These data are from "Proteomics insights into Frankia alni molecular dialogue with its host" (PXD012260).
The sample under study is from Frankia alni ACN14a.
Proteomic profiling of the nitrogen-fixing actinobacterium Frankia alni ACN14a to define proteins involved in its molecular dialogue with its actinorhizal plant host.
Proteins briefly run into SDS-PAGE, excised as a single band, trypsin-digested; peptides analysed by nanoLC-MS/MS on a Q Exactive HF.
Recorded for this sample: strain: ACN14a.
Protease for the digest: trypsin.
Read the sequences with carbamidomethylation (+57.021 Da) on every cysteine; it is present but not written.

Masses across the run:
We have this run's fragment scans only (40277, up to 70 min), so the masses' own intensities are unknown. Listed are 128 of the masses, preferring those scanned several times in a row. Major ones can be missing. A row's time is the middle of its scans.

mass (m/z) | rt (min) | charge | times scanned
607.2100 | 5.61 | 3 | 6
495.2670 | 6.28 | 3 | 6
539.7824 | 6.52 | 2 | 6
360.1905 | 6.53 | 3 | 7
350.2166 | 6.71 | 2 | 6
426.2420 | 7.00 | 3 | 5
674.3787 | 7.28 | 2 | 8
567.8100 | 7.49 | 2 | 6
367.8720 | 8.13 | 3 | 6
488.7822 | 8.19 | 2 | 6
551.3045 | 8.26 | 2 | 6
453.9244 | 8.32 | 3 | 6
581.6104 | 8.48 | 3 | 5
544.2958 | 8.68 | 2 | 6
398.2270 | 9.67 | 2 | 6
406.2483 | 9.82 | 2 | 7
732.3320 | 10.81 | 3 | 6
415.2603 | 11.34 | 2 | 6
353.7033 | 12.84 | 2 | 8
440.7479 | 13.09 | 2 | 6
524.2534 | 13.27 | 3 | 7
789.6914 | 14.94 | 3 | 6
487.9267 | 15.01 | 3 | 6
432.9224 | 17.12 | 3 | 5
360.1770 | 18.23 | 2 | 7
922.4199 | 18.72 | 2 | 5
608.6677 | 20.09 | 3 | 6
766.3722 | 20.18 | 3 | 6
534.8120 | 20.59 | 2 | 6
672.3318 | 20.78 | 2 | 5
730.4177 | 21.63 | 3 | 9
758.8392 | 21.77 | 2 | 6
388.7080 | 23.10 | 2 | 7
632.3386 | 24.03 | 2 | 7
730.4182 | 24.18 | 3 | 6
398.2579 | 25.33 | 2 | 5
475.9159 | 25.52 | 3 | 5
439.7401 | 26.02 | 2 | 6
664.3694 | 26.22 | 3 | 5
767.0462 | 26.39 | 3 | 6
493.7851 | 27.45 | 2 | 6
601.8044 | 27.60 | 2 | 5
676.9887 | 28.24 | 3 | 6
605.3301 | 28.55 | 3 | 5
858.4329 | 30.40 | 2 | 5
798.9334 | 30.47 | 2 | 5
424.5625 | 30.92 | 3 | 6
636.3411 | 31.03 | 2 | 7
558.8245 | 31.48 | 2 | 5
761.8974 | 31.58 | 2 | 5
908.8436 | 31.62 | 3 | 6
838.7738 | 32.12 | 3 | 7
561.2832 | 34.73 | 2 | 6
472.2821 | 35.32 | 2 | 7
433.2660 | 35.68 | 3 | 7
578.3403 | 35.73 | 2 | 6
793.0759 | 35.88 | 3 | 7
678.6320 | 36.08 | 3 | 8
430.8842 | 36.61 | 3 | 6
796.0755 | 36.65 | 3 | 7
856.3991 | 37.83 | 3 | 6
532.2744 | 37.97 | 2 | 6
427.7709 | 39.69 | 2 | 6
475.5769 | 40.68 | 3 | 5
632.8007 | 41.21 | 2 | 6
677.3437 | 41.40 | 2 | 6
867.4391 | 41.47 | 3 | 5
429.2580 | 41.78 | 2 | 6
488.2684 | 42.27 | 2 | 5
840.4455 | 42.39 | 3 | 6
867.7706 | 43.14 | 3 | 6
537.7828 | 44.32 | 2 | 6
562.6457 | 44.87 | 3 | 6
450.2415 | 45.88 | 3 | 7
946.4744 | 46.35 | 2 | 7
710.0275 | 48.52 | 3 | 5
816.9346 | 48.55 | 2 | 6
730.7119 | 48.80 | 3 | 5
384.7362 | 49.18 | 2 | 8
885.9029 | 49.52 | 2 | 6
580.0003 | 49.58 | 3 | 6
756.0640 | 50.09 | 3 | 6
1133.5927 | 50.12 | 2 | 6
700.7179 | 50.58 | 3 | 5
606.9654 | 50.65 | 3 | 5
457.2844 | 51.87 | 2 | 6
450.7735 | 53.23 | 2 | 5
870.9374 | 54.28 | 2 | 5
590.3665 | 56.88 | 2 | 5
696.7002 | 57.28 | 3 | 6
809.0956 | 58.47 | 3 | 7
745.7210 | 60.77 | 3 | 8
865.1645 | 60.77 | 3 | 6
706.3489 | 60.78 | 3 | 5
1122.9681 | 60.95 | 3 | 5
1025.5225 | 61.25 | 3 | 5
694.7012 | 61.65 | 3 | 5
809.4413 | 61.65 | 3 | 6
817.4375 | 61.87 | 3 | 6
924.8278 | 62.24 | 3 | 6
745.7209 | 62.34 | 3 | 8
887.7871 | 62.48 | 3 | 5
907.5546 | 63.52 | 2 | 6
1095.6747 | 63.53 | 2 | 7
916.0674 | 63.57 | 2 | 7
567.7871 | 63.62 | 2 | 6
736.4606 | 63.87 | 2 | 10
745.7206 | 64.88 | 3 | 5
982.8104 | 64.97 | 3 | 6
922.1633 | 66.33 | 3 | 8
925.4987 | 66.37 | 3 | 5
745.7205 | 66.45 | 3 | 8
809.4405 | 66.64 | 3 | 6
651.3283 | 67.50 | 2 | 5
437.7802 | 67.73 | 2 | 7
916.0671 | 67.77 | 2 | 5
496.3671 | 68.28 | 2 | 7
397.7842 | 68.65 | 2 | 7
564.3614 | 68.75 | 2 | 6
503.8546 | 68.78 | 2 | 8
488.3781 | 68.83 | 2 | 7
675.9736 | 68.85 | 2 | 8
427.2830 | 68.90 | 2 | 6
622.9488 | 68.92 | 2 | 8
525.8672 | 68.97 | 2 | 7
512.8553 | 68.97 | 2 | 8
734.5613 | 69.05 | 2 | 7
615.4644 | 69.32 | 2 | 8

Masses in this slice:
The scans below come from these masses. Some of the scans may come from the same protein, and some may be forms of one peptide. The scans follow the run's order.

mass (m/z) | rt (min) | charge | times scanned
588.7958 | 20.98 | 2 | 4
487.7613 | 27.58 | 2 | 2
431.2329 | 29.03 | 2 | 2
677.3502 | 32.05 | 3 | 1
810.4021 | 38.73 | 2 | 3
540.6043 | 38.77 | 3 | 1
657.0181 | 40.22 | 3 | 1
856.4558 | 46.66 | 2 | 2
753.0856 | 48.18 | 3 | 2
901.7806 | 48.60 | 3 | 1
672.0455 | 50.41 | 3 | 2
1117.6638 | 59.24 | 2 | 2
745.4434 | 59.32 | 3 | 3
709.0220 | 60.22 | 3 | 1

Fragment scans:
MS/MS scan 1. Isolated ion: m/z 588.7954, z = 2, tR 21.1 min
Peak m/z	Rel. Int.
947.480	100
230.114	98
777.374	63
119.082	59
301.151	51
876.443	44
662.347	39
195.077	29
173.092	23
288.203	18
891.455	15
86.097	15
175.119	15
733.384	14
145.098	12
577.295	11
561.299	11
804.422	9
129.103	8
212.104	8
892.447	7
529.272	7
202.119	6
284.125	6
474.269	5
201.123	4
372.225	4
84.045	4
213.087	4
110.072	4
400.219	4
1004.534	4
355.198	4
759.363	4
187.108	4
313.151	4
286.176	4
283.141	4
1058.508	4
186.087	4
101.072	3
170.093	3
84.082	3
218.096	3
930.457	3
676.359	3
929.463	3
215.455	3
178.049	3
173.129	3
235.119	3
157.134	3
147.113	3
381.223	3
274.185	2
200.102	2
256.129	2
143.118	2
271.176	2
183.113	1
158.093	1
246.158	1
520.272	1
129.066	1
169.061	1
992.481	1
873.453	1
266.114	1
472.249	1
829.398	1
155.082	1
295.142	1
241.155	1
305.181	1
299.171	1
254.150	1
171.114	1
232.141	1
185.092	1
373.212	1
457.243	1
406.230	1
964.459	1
Matched peaks:
mz,ion
175.119,y1 +R
288.203,y2 +I
474.269,y4 +GE
561.299,y5 +S
662.347,y6 +T
777.374,y7 +D
876.443,y8 +V
947.480,y9 +A
230.114,b2 +TQ
301.151,b3 +A
400.219,b4 +V
158.093,y1-NH3
271.176,y2-NH3
457.243,y4-NH3
759.363,y7-H2O
929.463,y9-H2O
930.457,y9-NH3
1058.508,y10-NH3
529.272,y10-H2O++
212.104,b2-H2O
213.087,b2-NH3
283.141,b3-H2O
284.125,b3-NH3
202.119,a2
372.225,a4
143.118,internal AV-CO
171.114,internal AV
200.102,internal QA
299.171,internal QAV
84.045,immonium E-H2O
86.097,immonium L/I
101.072,immonium Q
Rank 1: TQAVDTSGEIR (firm)
Protein: Branched-chain amino acid ABC transporter, amino acid-binding protein (FRAAL3527, Q0RJZ0)

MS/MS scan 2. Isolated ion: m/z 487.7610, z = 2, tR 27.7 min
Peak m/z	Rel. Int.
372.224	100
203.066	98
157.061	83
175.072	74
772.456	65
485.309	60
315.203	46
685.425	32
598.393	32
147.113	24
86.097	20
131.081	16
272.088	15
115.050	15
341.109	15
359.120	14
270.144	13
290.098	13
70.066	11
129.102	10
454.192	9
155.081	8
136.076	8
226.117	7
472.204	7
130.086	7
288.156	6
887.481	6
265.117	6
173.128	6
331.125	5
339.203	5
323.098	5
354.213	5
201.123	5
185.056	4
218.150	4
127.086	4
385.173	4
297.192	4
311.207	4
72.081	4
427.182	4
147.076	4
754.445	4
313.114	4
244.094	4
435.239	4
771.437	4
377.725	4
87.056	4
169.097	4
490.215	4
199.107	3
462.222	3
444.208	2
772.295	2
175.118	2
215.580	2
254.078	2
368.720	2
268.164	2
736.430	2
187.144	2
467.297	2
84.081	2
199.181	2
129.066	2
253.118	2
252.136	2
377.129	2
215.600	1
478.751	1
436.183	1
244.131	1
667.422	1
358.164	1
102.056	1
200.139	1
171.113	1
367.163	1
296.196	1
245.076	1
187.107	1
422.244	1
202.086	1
Matched peaks:
mz,ion
147.113,y1 +K
218.150,y2 +A
315.203,y3 +P
372.224,y4 +G
485.309,y5 +L
598.393,y6 +L
685.425,y7 +S
772.456,y8 +S
887.481,y9 +D
203.066,b2 +SD
290.098,b3 +S
377.129,b4 +S
490.215,b5 +L
129.102,y1-H2O
130.086,y1-NH3
200.139,y2-H2O
201.123,y2-NH3
297.192,y3-H2O
354.213,y4-H2O
754.445,y8-H2O
377.725,y8-H2O++
435.239,y9-H2O++
185.056,b2-H2O
272.088,b3-H2O
359.120,b4-H2O
472.204,b5-H2O
175.072,a2
462.222,a5
478.751,prec-H2O++
127.086,internal GP-CO
155.081,internal GP
169.097,internal PA
171.113,internal LG
226.117,internal GPA
268.164,internal LGP
270.144,internal SSL-H2O
288.156,internal SSL
339.203,internal LGPA
70.066,immonium P
84.081,immonium K-NH3
86.097,immonium L/I
Rank 1: SDSSLLGPAK (firm)
Protein: Branched-chain amino acid ABC transporter, amino acid-binding protein (FRAAL3527, Q0RJZ0)

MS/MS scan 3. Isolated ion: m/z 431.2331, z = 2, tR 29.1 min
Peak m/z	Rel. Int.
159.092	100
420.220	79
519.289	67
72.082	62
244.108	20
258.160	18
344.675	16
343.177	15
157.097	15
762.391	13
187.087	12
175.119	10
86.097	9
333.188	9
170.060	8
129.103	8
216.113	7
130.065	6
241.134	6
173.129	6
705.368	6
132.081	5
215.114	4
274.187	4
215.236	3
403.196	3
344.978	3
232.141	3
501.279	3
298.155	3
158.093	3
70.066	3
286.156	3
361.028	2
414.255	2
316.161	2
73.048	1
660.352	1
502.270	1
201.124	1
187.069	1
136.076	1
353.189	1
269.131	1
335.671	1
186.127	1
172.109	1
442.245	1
Matched peaks:
mz,ion
175.119,y1 +R
232.141,y2 +G
333.188,y3 +T
420.220,y4 +S
519.289,y5 +V
705.368,y6 +W
353.189,y6++
762.391,y7 +G
157.097,b2 +VG
343.177,b3 +W
442.245,b4 +V
158.093,y1-NH3
215.114,y2-NH3
316.161,y3-NH3
403.196,y4-NH3
501.279,y5-H2O
344.675,y6-NH3++
129.103,a2
216.113,internal GW-CO
244.108,internal GW
258.160,internal WV-CO
286.156,internal WV
72.082,immonium V
159.092,immonium W
Rank 1: VGWVSTGR (firm)
Protein: Branched-chain amino acid ABC transporter, amino acid-binding protein (FRAAL3527, Q0RJZ0)

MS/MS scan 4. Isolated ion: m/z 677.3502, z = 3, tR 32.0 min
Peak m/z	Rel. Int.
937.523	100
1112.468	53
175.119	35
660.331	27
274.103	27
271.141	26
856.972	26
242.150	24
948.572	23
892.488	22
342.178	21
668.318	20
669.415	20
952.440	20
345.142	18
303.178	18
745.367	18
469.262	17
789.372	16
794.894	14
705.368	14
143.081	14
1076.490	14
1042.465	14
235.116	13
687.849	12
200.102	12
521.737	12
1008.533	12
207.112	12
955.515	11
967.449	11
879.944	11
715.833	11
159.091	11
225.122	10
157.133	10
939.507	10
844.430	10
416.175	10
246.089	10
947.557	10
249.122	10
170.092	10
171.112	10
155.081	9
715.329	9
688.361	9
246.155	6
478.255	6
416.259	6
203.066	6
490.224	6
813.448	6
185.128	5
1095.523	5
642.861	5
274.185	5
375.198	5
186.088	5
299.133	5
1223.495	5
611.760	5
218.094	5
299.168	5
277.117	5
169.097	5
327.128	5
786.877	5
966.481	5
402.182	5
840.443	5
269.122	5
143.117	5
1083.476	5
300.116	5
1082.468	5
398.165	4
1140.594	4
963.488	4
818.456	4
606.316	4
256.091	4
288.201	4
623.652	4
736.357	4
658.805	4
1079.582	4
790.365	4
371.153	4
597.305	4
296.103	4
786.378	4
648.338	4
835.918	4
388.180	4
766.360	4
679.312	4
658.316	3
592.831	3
Matched peaks:
mz,ion
478.255,y4
705.368,y7 +GGL
818.456,y8 +L
955.515,y9 +H
1140.594,y11 +NA
606.316,y12++ +A
687.849,y13++ +Y
745.367,y14++ +D
794.894,y15++ +V
844.430,y16++ +V
879.944,y17++ +A
143.081,b2 +AA
271.141,b3 +Q
342.178,b4 +A
688.361,y7-NH3
736.357,y14-H2O++
786.378,y15-NH3++
835.918,b17-H2O++
786.877,y15-NH3++ isotope
Rank 1: AAQAVVDYANAHLGGLHGHK selected as M+1 (firm)
Protein: Branched-chain amino acid ABC transporter, amino acid-binding protein (FRAAL3527, Q0RJZ0)

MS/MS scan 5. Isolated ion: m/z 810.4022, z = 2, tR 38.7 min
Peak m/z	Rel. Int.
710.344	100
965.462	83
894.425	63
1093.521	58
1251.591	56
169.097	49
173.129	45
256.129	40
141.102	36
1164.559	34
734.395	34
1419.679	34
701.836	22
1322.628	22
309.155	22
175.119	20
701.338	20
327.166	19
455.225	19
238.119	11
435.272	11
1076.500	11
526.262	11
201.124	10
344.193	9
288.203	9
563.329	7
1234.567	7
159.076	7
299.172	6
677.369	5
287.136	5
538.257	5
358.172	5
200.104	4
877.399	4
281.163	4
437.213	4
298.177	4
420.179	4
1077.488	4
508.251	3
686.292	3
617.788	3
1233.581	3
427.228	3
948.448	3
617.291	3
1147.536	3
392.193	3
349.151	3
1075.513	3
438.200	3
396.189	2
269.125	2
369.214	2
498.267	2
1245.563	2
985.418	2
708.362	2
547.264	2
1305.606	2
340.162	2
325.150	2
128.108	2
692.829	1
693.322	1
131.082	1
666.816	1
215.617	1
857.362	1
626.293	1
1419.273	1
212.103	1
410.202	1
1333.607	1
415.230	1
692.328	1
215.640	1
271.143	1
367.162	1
Matched peaks:
mz,ion
175.119,y1 +R
288.203,y2 +L
435.272,y3 +F
563.329,y4 +Q
677.369,y5 +N
734.395,y6 +G
894.425,y7 +C
965.462,y8 +A
1093.521,y9 +Q
547.264,y9++
1164.559,y10 +A
1251.591,y11 +S
626.293,y11++
1322.628,y12 +A
1419.679,y13 +P
710.344,y13++
201.124,b2 +SI
298.177,b3 +P
369.214,b4 +A
877.399,y7-NH3
1076.500,y9-NH3
1147.536,y10-NH3
1233.581,y11-H2O
1234.567,y11-NH3
617.291,y11-H2O++
617.788,y11-NH3++
1305.606,y12-NH3
701.338,y13-H2O++
701.836,y13-NH3++
708.362,b8-H2O
173.129,a2
131.082,internal AS-CO
141.102,internal PA-CO
159.076,internal AS
169.097,internal PA
200.104,internal AQ
238.119,internal PAS-H2O
256.129,internal PAS
269.125,internal SAQ-H2O
287.136,internal SAQ
327.166,internal PASA
358.172,internal ASAQ
455.225,internal PASAQ
526.262,internal PASAQA
Rank 1: SIPASAQACGNQFLR (firm)
Protein: Branched-chain amino acid ABC transporter, amino acid-binding protein (FRAAL3527, Q0RJZ0)

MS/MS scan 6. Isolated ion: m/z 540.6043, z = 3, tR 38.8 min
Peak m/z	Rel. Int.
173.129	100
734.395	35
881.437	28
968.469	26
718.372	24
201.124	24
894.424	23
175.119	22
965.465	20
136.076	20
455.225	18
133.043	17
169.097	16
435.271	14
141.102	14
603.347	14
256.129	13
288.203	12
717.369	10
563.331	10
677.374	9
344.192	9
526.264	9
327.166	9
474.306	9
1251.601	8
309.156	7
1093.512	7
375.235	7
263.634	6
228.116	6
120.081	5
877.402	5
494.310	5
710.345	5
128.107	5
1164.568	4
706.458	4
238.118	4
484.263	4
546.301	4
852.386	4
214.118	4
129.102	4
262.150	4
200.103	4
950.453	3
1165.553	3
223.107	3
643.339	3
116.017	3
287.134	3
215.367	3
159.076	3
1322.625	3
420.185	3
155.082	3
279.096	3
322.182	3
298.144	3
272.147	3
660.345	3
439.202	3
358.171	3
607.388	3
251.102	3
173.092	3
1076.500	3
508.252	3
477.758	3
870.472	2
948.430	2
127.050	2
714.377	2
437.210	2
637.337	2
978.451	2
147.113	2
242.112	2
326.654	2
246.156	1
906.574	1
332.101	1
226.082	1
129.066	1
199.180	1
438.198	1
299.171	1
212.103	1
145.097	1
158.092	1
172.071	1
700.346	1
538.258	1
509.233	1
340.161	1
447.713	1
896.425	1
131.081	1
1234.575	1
Same neutral mass as scan 5, in a different charge state and at about the same time. Shared peaks include that scan's y6, y7, y8, y9, y10, y11, y12 and y13++.
Matched peaks:
mz,ion
175.119,y1 +R
288.203,y2 +L
435.271,y3 +F
563.331,y4 +Q
677.374,y5 +N
734.395,y6 +G
894.424,y7 +C
447.713,y7++
965.465,y8 +A
1093.512,y9 +Q
1164.568,y10 +A
1251.601,y11 +S
1322.625,y12 +A
710.345,y13++ +P
201.124,b2 +SI
158.092,y1-NH3
546.301,y4-NH3
660.345,y5-NH3
717.369,y6-NH3
877.402,y7-NH3
439.202,y7-NH3++
948.430,y8-NH3
1076.500,y9-NH3
1234.575,y11-NH3
637.337,b7-H2O
173.129,a2
131.081,internal AS-CO
141.102,internal PA-CO
159.076,internal AS
169.097,internal PA
172.071,internal GN
200.103,internal AQ
238.118,internal PAS-H2O
256.129,internal PAS
287.134,internal SAQ
327.166,internal PASA
332.101,internal CGN
358.171,internal ASAQ
455.225,internal PASAQ
526.264,internal PASAQA
120.081,immonium F
133.043,immonium C(cam)
Rank 1: SIPASAQACGNQFLR (firm)
Protein: Branched-chain amino acid ABC transporter, amino acid-binding protein (FRAAL3527, Q0RJZ0)
Likely interfering peptide: LSYDEVISR (2+), giving y2 262.150, y3 375.235, y4 474.306, y5 603.347, y6 718.372, y7 881.437, y8 968.469

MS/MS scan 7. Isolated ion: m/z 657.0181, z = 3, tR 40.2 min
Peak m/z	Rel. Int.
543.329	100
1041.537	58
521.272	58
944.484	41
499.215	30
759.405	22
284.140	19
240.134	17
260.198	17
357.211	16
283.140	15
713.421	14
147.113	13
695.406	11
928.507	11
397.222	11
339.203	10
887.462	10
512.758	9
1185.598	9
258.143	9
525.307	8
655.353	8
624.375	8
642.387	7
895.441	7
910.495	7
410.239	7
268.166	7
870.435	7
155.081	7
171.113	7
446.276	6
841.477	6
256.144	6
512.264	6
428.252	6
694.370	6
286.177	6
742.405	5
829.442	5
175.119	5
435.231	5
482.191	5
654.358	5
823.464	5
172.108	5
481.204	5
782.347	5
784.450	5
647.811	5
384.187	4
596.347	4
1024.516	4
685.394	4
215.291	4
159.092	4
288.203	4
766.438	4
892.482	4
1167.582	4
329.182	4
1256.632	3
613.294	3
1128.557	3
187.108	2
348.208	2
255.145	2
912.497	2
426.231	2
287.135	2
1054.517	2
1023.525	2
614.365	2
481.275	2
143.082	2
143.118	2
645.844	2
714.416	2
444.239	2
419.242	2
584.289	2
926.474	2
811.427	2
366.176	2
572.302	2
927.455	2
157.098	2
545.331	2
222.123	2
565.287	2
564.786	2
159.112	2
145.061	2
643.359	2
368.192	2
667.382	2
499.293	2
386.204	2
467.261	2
Matched peaks:
mz,ion
147.113,y1 +K
260.198,y2 +L
446.276,y3 +W
543.329,y4 +P
759.405,y6 +TD
887.462,y7 +Q
944.484,y8 +G
1041.537,y9 +P
521.272,y9++
1128.557,y10 +S
564.786,y10++
1185.598,y11 +G
1256.632,y12 +A
258.143,b2 +EK
357.211,b3 +V
444.239,b4 +S
642.387,b6 +VV
713.421,b7 +A
784.450,b8 +A
841.477,b9 +G
928.507,b10 +S
870.435,y7-NH3
435.231,y7-H2O++
926.474,y8-H2O
927.455,y8-NH3
1023.525,y9-H2O
1024.516,y9-NH3
512.264,y9-H2O++
512.758,y9-NH3++
1167.582,y11-H2O
584.289,y11-H2O++
240.134,b2-H2O
339.203,b3-H2O
426.231,b4-H2O
525.307,b5-H2O
624.375,b6-H2O
695.406,b7-H2O
348.208,b7-H2O++
766.438,b8-H2O
823.464,b9-H2O
910.495,b10-H2O
143.082,internal AA
143.118,internal VA-CO
145.061,internal GS
155.081,internal PG
159.112,internal VS-CO
171.113,internal VA
187.108,internal VS
256.144,internal PW-CO
268.166,internal VSV-H2O
283.140,internal PGQ
284.140,internal PW
286.177,internal VSV
287.135,internal GQT
384.187,internal PGQT
397.222,internal PWL
499.215,internal PGQTD
159.092,immonium W
565.287,y10++ isotope
Rank 1: EKVSVVAAGSPGQTDPWLK (firm)
Protein: Branched-chain amino acid ABC transporter, amino acid-binding protein (FRAAL3527, Q0RJZ0)

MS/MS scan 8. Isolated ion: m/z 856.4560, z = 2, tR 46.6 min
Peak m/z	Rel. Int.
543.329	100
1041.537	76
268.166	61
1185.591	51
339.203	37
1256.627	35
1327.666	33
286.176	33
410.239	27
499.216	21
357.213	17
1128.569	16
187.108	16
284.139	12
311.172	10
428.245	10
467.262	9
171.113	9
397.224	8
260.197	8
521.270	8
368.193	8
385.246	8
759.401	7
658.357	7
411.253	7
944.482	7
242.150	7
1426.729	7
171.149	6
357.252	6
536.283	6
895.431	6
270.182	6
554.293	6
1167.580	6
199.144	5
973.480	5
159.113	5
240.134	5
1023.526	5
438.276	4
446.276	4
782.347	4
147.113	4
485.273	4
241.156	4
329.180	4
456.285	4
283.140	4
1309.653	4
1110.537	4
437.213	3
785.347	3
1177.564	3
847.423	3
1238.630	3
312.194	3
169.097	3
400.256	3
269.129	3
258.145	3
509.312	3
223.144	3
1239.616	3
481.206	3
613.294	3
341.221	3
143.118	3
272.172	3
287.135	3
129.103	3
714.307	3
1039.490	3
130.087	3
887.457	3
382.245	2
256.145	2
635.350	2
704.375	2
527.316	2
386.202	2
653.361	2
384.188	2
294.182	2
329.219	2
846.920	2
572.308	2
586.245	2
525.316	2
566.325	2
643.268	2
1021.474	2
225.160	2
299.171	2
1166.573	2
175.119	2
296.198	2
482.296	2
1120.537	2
Against scan 7, this peptide measures about 257.14 Da lighter. The peaks in common include that scan's y6, y7, y8, y9, y9++, y10, y11 and y12. Moved by the same mass: that scan's b4 to 187.108 (b2 here), b6 to 385.246 (b4 here), b7 to 456.285 (b5 here), b8 to 527.316 (b6 here).
Matched peaks:
mz,ion
147.113,y1 +K
260.197,y2 +L
446.276,y3 +W
543.329,y4 +P
658.357,y5 +D
759.401,y6 +T
887.457,y7 +Q
944.482,y8 +G
1041.537,y9 +P
521.270,y9++
1128.569,y10 +S
1185.591,y11 +G
1256.627,y12 +A
1327.666,y13 +A
1426.729,y14 +V
187.108,b2 +VS
286.176,b3 +V
385.246,b4 +V
456.285,b5 +A
527.316,b6 +A
129.103,y1-H2O
130.087,y1-NH3
525.316,y4-H2O
1023.526,y9-H2O
1167.580,y11-H2O
1309.653,y13-H2O
169.097,b2-H2O
268.166,b3-H2O
438.276,b5-H2O
509.312,b6-H2O
566.325,b7-H2O
653.361,b8-H2O
159.113,a2
357.252,a4
143.118,internal VA-CO
171.113,internal VA
171.149,internal VV-CO
199.144,internal VV
242.150,internal VAA
256.145,internal PW-CO
270.182,internal VVA
283.140,internal PGQ
284.139,internal PW
287.135,internal GQT
299.171,internal VAAG
341.221,internal VVAA
357.213,internal SVVA
384.188,internal PGQT
397.224,internal PWL
499.216,internal PGQTD
Rank 1: VSVVAAGSPGQTDPWLK (firm)
Protein: Branched-chain amino acid ABC transporter, amino acid-binding protein (FRAAL3527, Q0RJZ0)
Likely interfering peptide: YLRAEAPGDFGPESGFLYEHVSK (3+), giving b6 704.375, b9 973.480, b10 1120.537, b11 1177.564

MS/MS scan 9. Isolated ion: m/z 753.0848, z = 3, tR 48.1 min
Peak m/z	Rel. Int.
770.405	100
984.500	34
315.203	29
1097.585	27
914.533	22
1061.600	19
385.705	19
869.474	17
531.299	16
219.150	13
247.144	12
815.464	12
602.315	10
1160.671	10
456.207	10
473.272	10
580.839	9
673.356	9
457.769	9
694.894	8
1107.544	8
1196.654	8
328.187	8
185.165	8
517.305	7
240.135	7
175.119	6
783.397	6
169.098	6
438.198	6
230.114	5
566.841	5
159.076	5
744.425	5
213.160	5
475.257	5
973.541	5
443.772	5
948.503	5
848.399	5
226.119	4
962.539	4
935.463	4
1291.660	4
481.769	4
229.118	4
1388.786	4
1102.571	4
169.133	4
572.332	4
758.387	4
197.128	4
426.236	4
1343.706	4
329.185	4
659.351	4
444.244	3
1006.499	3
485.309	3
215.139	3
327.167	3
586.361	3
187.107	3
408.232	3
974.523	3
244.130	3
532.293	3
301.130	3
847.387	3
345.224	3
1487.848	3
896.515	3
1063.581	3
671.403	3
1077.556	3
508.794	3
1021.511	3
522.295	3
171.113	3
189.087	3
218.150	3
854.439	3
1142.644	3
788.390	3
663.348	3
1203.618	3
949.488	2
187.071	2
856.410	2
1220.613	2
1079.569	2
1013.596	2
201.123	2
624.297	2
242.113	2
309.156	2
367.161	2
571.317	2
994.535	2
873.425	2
Matched peaks:
mz,ion
218.150,y2 +AK
315.203,y3 +P
444.244,y4 +E
602.315,y6 +AS
673.356,y7 +A
770.405,y8 +P
385.705,y8++
869.474,y9 +V
984.500,y10 +D
1097.585,y11 +I
1196.654,y12 +V
244.130,b2 +DK
485.309,b4 +KL
586.361,b5 +T
744.425,b7 +SA
815.464,b8 +A
408.232,b8++
914.533,b9 +V
457.769,b9++
1061.600,b10 +F
531.299,b10++
1160.671,b11 +V
580.839,b11++
1388.786,b13 +ID
694.894,b13++
1487.848,b14 +V
201.123,y2-NH3
426.236,y4-H2O
1079.569,y11-H2O
226.119,b2-H2O
896.515,b9-H2O
522.295,b10-H2O++
159.076,internal SA
169.098,internal PA
169.133,internal VP-CO
171.113,internal AV
185.165,internal VI-CO
189.087,internal TS
197.128,internal VP
213.160,internal VI
215.139,internal LT
219.150,internal VF-CO
229.118,internal ID
230.114,internal SAA
240.135,internal PAA
247.144,internal VF
327.167,internal PAAS
328.187,internal VID
329.185,internal SAAV
456.207,internal PAASE
475.257,internal FVID
Rank 1: DKKLTSAAVFVIDVPAASEPAK (firm)
Protein: Branched-chain amino acid ABC transporter, amino acid-binding protein (FRAAL3527, Q0RJZ0)

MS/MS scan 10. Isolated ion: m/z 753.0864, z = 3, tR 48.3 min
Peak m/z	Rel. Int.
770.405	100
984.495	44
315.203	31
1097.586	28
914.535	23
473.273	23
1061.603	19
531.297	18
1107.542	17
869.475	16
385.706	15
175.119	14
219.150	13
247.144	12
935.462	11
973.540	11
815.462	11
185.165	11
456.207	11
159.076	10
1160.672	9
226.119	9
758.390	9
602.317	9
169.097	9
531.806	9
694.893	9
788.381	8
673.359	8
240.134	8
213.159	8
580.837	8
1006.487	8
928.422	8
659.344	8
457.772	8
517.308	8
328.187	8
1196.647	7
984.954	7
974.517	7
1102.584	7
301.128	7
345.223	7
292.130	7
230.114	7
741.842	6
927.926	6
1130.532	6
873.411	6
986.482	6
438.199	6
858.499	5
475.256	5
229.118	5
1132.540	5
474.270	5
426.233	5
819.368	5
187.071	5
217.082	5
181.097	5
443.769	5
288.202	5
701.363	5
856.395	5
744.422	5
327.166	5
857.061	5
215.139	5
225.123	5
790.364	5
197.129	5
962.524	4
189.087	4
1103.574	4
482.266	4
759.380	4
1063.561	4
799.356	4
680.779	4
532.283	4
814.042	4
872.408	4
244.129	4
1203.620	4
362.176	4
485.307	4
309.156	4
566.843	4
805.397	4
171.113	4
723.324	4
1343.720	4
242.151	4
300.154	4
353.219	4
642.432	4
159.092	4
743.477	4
The same precursor as scan 9 and at about the same time. The peaks in common include scan 9's y6, y7, y8, y8++, y9, y10, y11 and y12.
Matched peaks:
mz,ion
315.203,y3 +PAK
602.317,y6 +ASE
673.359,y7 +A
770.405,y8 +P
385.706,y8++
869.475,y9 +V
984.495,y10 +D
1097.586,y11 +I
1196.647,y12 +V
1343.720,y13 +F
244.129,b2 +DK
485.307,b4 +KL
744.422,b7 +TSA
815.462,b8 +A
914.535,b9 +V
457.772,b9++
1061.603,b10 +F
531.297,b10++
1160.672,b11 +V
580.837,b11++
694.893,b13++ +ID
426.233,y4-H2O
226.119,b2-H2O
328.187,b6-H2O++
159.076,internal SA
169.097,internal PA
171.113,internal AV
185.165,internal VI-CO
189.087,internal TS
197.129,internal VP
213.159,internal VI
215.139,internal LT
217.082,internal SE
219.150,internal VF-CO
229.118,internal ID
230.114,internal SAA
240.134,internal PAA
242.151,internal AAV
247.144,internal VF
327.166,internal PAAS
456.207,internal PAASE
475.256,internal FVID
Rank 1: DKKLTSAAVFVIDVPAASEPAK (firm)
Protein: Branched-chain amino acid ABC transporter, amino acid-binding protein (FRAAL3527, Q0RJZ0)

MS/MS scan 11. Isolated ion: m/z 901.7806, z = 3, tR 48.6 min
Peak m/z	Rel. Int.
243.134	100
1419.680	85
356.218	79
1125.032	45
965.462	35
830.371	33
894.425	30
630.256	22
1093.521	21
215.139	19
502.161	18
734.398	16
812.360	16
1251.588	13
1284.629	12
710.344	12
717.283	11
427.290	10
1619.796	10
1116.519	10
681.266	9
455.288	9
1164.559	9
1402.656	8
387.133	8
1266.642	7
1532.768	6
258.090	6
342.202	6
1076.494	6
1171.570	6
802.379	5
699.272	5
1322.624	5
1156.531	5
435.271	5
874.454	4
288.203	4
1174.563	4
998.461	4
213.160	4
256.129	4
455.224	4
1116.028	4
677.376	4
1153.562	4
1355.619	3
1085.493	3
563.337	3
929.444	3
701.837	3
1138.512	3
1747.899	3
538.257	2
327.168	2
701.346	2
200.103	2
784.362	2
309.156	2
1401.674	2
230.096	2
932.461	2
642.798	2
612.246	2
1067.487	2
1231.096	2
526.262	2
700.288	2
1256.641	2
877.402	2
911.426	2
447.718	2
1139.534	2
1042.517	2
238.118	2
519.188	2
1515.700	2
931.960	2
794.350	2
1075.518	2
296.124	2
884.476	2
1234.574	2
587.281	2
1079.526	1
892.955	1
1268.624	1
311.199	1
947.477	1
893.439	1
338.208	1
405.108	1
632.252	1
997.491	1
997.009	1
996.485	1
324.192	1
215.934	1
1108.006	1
Against scan 6, the neutral mass is about 1083.53 Da heavier. Recurring here: scan 6's y7, y7++, y8, y9, y10, y11, y12 and y13++.
Matched peaks:
mz,ion
288.203,y2 +LR
435.271,y3 +F
563.337,y4 +Q
677.376,y5 +N
734.398,y6 +G
894.425,y7 +C
447.718,y7++
965.462,y8 +A
1093.521,y9 +Q
1164.559,y10 +A
1251.588,y11 +S
1322.624,y12 +A
1419.680,y13 +P
710.344,y13++
1532.768,y14 +I
1619.796,y15 +S
1747.899,y16 +K
874.454,y16++
931.960,y17++ +D
996.485,y18++ +E
1076.494,y19++ +C
1125.032,y20++ +P
1174.563,y21++ +V
1231.096,y22++ +L
243.134,b2 +IE
356.218,b3 +L
455.288,b4 +V
1171.570,b10
877.402,y7-NH3
1234.574,y11-NH3
1401.674,y13-H2O
1402.656,y13-NH3
701.346,y13-H2O++
701.837,y13-NH3++
1116.028,y20-H2O++
1116.519,y20-NH3++
338.208,b3-H2O
1153.562,b10-H2O
1266.642,b11-H2O
215.139,a2
427.290,a4
200.103,internal AQ
213.160,internal LV
230.096,internal PC-CO
238.118,internal PAS-H2O
256.129,internal PAS
258.090,internal PC
324.192,internal ELV-H2O
327.168,internal PASA
342.202,internal ELV
387.133,internal PCE
405.108,internal CED
455.224,internal PASAQ
502.161,internal PCED
526.262,internal PASAQA
630.256,internal PCEDK
717.283,internal PCEDKS
932.461,y17++ isotope
Rank 1: IELVPCEDKSIPASAQACGNQFLR (firm)
Protein: Branched-chain amino acid ABC transporter, amino acid-binding protein (FRAAL3527, Q0RJZ0)

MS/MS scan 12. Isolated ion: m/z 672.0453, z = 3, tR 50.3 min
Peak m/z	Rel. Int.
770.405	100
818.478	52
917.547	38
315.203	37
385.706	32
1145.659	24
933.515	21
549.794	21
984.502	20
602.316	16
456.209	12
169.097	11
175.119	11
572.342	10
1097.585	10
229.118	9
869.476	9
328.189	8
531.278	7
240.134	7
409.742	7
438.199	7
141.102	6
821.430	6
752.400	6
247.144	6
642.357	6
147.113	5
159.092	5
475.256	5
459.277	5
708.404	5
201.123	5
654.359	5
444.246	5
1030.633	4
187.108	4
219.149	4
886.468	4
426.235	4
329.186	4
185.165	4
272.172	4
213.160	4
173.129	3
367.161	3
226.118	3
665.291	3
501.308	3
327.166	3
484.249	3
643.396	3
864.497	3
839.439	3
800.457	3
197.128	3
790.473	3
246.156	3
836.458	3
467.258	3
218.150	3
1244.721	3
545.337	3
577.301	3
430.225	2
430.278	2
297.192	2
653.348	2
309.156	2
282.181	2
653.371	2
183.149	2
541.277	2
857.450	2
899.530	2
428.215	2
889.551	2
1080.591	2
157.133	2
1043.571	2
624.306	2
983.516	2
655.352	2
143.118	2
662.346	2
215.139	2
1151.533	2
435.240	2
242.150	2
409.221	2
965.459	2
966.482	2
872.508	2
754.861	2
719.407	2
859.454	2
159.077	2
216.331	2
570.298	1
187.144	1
Against scan 9, this peptide measures about 243.12 Da lighter. The peaks in common include scan 9's y3, y4, y6, y8, y8++, y9, y10 and y11. Moved by the same mass, divided by the ion's charge: that scan's b7 to 501.308 (b5 here), b8 to 572.342 (b6 here), b10 to 818.478 (b8 here), b10++ to 409.742 (b8++ here), b11 to 917.547 (b9 here).
Matched peaks:
mz,ion
147.113,y1 +K
218.150,y2 +A
315.203,y3 +P
444.246,y4 +E
531.278,y5 +S
602.316,y6 +A
770.405,y8 +PA
385.706,y8++
869.476,y9 +V
435.240,y9++
984.502,y10 +D
1097.585,y11 +I
836.458,y17++
501.308,b5
572.342,b6 +A
818.478,b8 +VF
409.742,b8++
917.547,b9 +V
459.277,b9++
1030.633,b10 +I
1145.659,b11 +D
1244.721,b12 +V
201.123,y2-NH3
297.192,y3-H2O
426.235,y4-H2O
752.400,y8-H2O
966.482,y10-H2O
242.150,b5-H2O++
899.530,b9-H2O
889.551,a9
141.102,internal PA-CO
159.077,internal SA
169.097,internal PA
185.165,internal VI-CO
187.144,internal LT-CO
197.128,internal VP
213.160,internal VI
215.139,internal LT
219.149,internal VF-CO
229.118,internal ID
240.134,internal PAA
247.144,internal VF
327.166,internal PAAS
328.189,internal VID
456.209,internal PAASE
475.256,internal FVID
Rank 1: KLTSAAVFVIDVPAASEPAK (firm)
Protein: Branched-chain amino acid ABC transporter, amino acid-binding protein (FRAAL3527, Q0RJZ0)

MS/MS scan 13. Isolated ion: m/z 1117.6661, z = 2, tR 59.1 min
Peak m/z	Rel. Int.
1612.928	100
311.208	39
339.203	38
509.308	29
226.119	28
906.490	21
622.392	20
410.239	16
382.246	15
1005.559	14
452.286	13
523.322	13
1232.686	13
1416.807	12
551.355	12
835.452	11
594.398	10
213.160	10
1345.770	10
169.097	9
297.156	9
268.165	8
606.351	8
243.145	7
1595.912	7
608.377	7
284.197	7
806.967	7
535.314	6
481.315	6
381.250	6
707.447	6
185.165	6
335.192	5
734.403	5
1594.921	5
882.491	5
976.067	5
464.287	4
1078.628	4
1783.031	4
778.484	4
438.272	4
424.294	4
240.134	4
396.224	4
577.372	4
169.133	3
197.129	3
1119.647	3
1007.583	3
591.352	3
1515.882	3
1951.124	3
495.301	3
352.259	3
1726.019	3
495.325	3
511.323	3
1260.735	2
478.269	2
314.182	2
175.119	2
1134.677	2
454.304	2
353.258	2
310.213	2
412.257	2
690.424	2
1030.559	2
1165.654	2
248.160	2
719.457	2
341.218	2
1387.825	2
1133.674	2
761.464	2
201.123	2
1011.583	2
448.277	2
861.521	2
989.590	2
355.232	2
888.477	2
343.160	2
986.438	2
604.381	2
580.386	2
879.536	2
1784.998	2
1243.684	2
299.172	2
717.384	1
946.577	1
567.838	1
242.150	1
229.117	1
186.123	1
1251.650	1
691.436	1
Matched peaks:
mz,ion
248.160,y2 +TK
335.192,y3 +S
448.277,y4 +L
535.314,y5 +S
606.351,y6 +A
734.403,y7 +Q
835.452,y8 +T
906.490,y9 +A
1005.559,y10 +V
1232.686,y12 +NL
1345.770,y13 +L
1416.807,y14 +A
1515.882,y15 +V
1612.928,y16 +P
806.967,y16++
1726.019,y17 +I
1783.031,y18 +G
1951.124,y20 +PA
976.067,y20++
1011.583,y21++ +A
213.160,b2 +IV
284.197,b3 +A
381.250,b4 +P
452.286,b5 +A
509.308,b6 +G
622.392,b7 +I
717.384,y7-NH3
888.477,y9-H2O
1594.921,y16-H2O
1595.912,y16-NH3
604.381,b7-H2O
185.165,a2
353.258,a4
424.294,a5
481.315,a6
594.398,a7
169.097,internal AP
169.133,internal PV-CO
197.129,internal PV
201.123,internal SL
226.119,internal PAG
240.134,internal APA
242.150,internal AGI
268.165,internal VAP
297.156,internal APAG
299.172,internal ALN
310.213,internal IPV
339.203,internal VAPA
341.218,internal LNL
412.257,internal ALNL
608.377,internal PVALNL
Rank 1: IVAPAGIPVALNLVATQASLSTK (good)
Protein: Branched-chain amino acid ABC transporter, amino acid-binding protein (FRAAL3527, Q0RJZ0)

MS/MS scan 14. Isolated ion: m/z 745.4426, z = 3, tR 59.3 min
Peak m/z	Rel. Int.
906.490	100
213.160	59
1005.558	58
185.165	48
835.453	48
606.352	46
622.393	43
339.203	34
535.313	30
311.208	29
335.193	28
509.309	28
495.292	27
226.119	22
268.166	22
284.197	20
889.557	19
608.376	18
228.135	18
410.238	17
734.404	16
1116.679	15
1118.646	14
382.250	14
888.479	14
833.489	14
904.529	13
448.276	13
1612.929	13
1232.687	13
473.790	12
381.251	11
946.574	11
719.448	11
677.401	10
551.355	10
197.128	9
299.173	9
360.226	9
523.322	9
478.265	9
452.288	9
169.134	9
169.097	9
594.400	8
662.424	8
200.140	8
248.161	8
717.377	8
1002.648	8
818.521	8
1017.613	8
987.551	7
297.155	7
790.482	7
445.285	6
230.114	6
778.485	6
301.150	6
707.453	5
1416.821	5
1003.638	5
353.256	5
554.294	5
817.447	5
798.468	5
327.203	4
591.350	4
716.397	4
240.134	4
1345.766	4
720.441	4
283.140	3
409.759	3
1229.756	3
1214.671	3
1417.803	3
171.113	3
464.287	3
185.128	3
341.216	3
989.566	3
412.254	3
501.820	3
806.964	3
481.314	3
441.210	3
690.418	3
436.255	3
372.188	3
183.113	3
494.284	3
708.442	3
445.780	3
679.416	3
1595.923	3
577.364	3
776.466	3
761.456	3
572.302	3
Same neutral mass as scan 13, in a different charge state and at about the same time. Shared peaks include scan 13's y8, y9, y10, y12, y13, y14, y16 and y16++.
Matched peaks:
mz,ion
248.161,y2 +TK
335.193,y3 +S
448.276,y4 +L
535.313,y5 +S
606.352,y6 +A
734.404,y7 +Q
835.453,y8 +T
906.490,y9 +A
1005.558,y10 +V
1118.646,y11 +L
1232.687,y12 +N
1345.766,y13 +L
1416.821,y14 +A
1612.929,y16 +PV
806.964,y16++
213.160,b2 +IV
284.197,b3 +A
381.251,b4 +P
452.288,b5 +A
509.309,b6 +G
622.393,b7 +I
719.448,b8 +P
818.521,b9 +V
889.557,b10 +A
1116.679,b12 +LN
1229.756,b13 +L
716.397,y7-H2O
717.377,y7-NH3
817.447,y8-H2O
888.479,y9-H2O
987.551,y10-H2O
1214.671,y12-H2O
185.165,a2
353.256,a4
481.314,a6
594.400,a7
169.097,internal AP
169.134,internal PV-CO
171.113,internal VA
185.128,internal AL
197.128,internal PV
200.140,internal LN-CO
226.119,internal PAG
228.135,internal LN
230.114,internal TQ
240.134,internal APA
268.166,internal VAP
283.140,internal ATQ-H2O
297.155,internal APAG
299.173,internal ALN
301.150,internal ATQ
327.203,internal NLV
339.203,internal VAPA
341.216,internal LNL
372.188,internal ATQA
412.254,internal ALNL
436.255,internal PAGIP
495.292,internal PVALN
608.376,internal PVALNL
Rank 1: IVAPAGIPVALNLVATQASLSTK (firm)
Protein: Branched-chain amino acid ABC transporter, amino acid-binding protein (FRAAL3527, Q0RJZ0)

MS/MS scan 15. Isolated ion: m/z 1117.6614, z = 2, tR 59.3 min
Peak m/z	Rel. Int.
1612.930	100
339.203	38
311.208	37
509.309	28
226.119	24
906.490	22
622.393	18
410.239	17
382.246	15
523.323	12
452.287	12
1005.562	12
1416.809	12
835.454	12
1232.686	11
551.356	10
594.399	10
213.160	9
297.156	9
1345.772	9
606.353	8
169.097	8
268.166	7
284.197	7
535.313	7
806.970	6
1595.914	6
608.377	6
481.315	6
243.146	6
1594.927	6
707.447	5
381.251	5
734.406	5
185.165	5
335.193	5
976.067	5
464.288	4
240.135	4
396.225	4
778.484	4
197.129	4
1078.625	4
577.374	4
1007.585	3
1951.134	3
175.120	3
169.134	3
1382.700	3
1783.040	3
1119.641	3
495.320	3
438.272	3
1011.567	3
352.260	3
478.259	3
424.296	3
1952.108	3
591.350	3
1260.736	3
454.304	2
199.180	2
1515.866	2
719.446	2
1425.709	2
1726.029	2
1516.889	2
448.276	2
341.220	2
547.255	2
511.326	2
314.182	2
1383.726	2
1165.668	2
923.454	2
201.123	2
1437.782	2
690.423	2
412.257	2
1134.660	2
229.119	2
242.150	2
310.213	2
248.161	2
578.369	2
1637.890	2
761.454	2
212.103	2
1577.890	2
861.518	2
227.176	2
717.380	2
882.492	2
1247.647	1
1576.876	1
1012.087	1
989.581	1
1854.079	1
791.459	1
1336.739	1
The same neutral mass as scan 14, at another charge and at about the same time. Recurring here: scan 14's y8, y9, y10, y12, y13, y14, y16 and y16++.
Matched peaks:
mz,ion
248.161,y2 +TK
335.193,y3 +S
448.276,y4 +L
535.313,y5 +S
606.353,y6 +A
734.406,y7 +Q
835.454,y8 +T
906.490,y9 +A
1005.562,y10 +V
1232.686,y12 +NL
1345.772,y13 +L
1416.809,y14 +A
1515.866,y15 +V
1612.930,y16 +P
806.970,y16++
1726.029,y17 +I
1783.040,y18 +G
1854.079,y19 +A
1951.134,y20 +P
976.067,y20++
213.160,b2 +IV
284.197,b3 +A
381.251,b4 +P
452.287,b5 +A
509.309,b6 +G
622.393,b7 +I
719.446,b8 +P
717.380,y7-NH3
1594.927,y16-H2O
1595.914,y16-NH3
185.165,a2
424.296,a5
481.315,a6
594.399,a7
169.097,internal AP
169.134,internal PV-CO
197.129,internal PV
201.123,internal SL
226.119,internal PAG
240.135,internal APA
242.150,internal AGI
268.166,internal VAP
297.156,internal APAG
310.213,internal IPV
339.203,internal VAPA
341.220,internal LNL
412.257,internal ALNL
608.377,internal PVALNL
Rank 1: IVAPAGIPVALNLVATQASLSTK (firm)
Protein: Branched-chain amino acid ABC transporter, amino acid-binding protein (FRAAL3527, Q0RJZ0)

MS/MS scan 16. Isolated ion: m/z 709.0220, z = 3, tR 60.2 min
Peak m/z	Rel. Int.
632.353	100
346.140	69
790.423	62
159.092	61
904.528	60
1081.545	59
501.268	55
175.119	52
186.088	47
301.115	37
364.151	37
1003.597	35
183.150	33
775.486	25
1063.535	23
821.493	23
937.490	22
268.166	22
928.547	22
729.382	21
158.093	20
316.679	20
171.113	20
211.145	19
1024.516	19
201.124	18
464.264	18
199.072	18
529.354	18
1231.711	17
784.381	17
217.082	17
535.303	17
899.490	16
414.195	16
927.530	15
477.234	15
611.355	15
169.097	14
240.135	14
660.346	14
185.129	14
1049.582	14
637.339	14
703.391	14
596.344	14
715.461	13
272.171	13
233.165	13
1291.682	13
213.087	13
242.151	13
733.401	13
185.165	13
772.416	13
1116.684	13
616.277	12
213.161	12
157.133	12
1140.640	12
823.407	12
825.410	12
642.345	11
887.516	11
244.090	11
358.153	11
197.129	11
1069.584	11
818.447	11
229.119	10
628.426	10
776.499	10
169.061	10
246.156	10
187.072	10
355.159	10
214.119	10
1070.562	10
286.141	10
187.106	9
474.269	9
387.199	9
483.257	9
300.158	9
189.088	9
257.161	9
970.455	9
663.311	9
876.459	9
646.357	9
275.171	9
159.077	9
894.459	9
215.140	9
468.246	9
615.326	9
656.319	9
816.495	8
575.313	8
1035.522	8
Matched peaks:
mz,ion
175.119,y1 +R
246.156,y2 +A
464.264,y4 +AF
535.303,y5 +A
632.353,y6 +P
316.679,y6++
733.401,y7 +T
790.423,y8 +G
937.490,y9 +F
1024.516,y10 +S
1081.545,y11 +G
1291.682,y13 +PL
217.082,b2 +DT
364.151,b3 +F
477.234,b4 +I
663.311,b5 +W
158.093,y1-NH3
615.326,y6-NH3
772.416,y8-H2O
387.199,y8-NH3++
1063.535,y11-H2O
637.339,y13-H2O++
199.072,b2-H2O
346.140,b3-H2O
189.088,a2
240.135,internal PAA
268.166,internal PLG
358.153,internal WGN
159.092,immonium W
Rank 1: DTFIWGNPLGSFGTPAAFAR (firm)
Protein: Branched-chain amino acid ABC transporter, amino acid-binding protein (FRAAL3527, Q0RJZ0)
Likely interfering peptide: NADLVEFVGLLAR (2+), giving b2 186.088, b3 301.115, y7 775.486, y8 904.528, y9 1003.597, y10 1116.684, y11 1231.711

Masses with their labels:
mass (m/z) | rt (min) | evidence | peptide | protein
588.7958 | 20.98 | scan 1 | TQAVDTSGEIR | Branched-chain amino acid ABC transporter, amino acid-binding protein (Q0RJZ0)
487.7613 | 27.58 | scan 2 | SDSSLLGPAK | Branched-chain amino acid ABC transporter, amino acid-binding protein (Q0RJZ0)
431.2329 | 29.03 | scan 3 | VGWVSTGR | Branched-chain amino acid ABC transporter, amino acid-binding protein (Q0RJZ0)
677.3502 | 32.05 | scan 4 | AAQAVVDYANAHLGGLHGHK selected as M+1 | Branched-chain amino acid ABC transporter, amino acid-binding protein (Q0RJZ0)
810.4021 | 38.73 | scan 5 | SIPASAQACGNQFLR | Branched-chain amino acid ABC transporter, amino acid-binding protein (Q0RJZ0)
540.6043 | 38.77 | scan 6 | SIPASAQACGNQFLR | Branched-chain amino acid ABC transporter, amino acid-binding protein (Q0RJZ0)
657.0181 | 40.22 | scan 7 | EKVSVVAAGSPGQTDPWLK | Branched-chain amino acid ABC transporter, amino acid-binding protein (Q0RJZ0)
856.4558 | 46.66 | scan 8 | VSVVAAGSPGQTDPWLK | Branched-chain amino acid ABC transporter, amino acid-binding protein (Q0RJZ0)
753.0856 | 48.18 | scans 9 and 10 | DKKLTSAAVFVIDVPAASEPAK | Branched-chain amino acid ABC transporter, amino acid-binding protein (Q0RJZ0)
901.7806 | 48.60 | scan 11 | IELVPCEDKSIPASAQACGNQFLR | Branched-chain amino acid ABC transporter, amino acid-binding protein (Q0RJZ0)
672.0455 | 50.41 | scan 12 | KLTSAAVFVIDVPAASEPAK | Branched-chain amino acid ABC transporter, amino acid-binding protein (Q0RJZ0)
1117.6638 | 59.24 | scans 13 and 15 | IVAPAGIPVALNLVATQASLSTK | Branched-chain amino acid ABC transporter, amino acid-binding protein (Q0RJZ0)
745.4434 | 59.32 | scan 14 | IVAPAGIPVALNLVATQASLSTK | Branched-chain amino acid ABC transporter, amino acid-binding protein (Q0RJZ0)
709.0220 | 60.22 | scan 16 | DTFIWGNPLGSFGTPAAFAR | Branched-chain amino acid ABC transporter, amino acid-binding protein (Q0RJZ0)

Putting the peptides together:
- Scans 1, 2, 3, 4, 5, 6, 7, 8, 9, 10, 11, 12, 13, 14, 15 and 16: 12 peptides of Branched-chain amino acid ABC transporter, amino acid-binding protein (FRAAL3527, Q0RJZ0). These scans cover residues 66-75 and 84-230 of its 446 residues.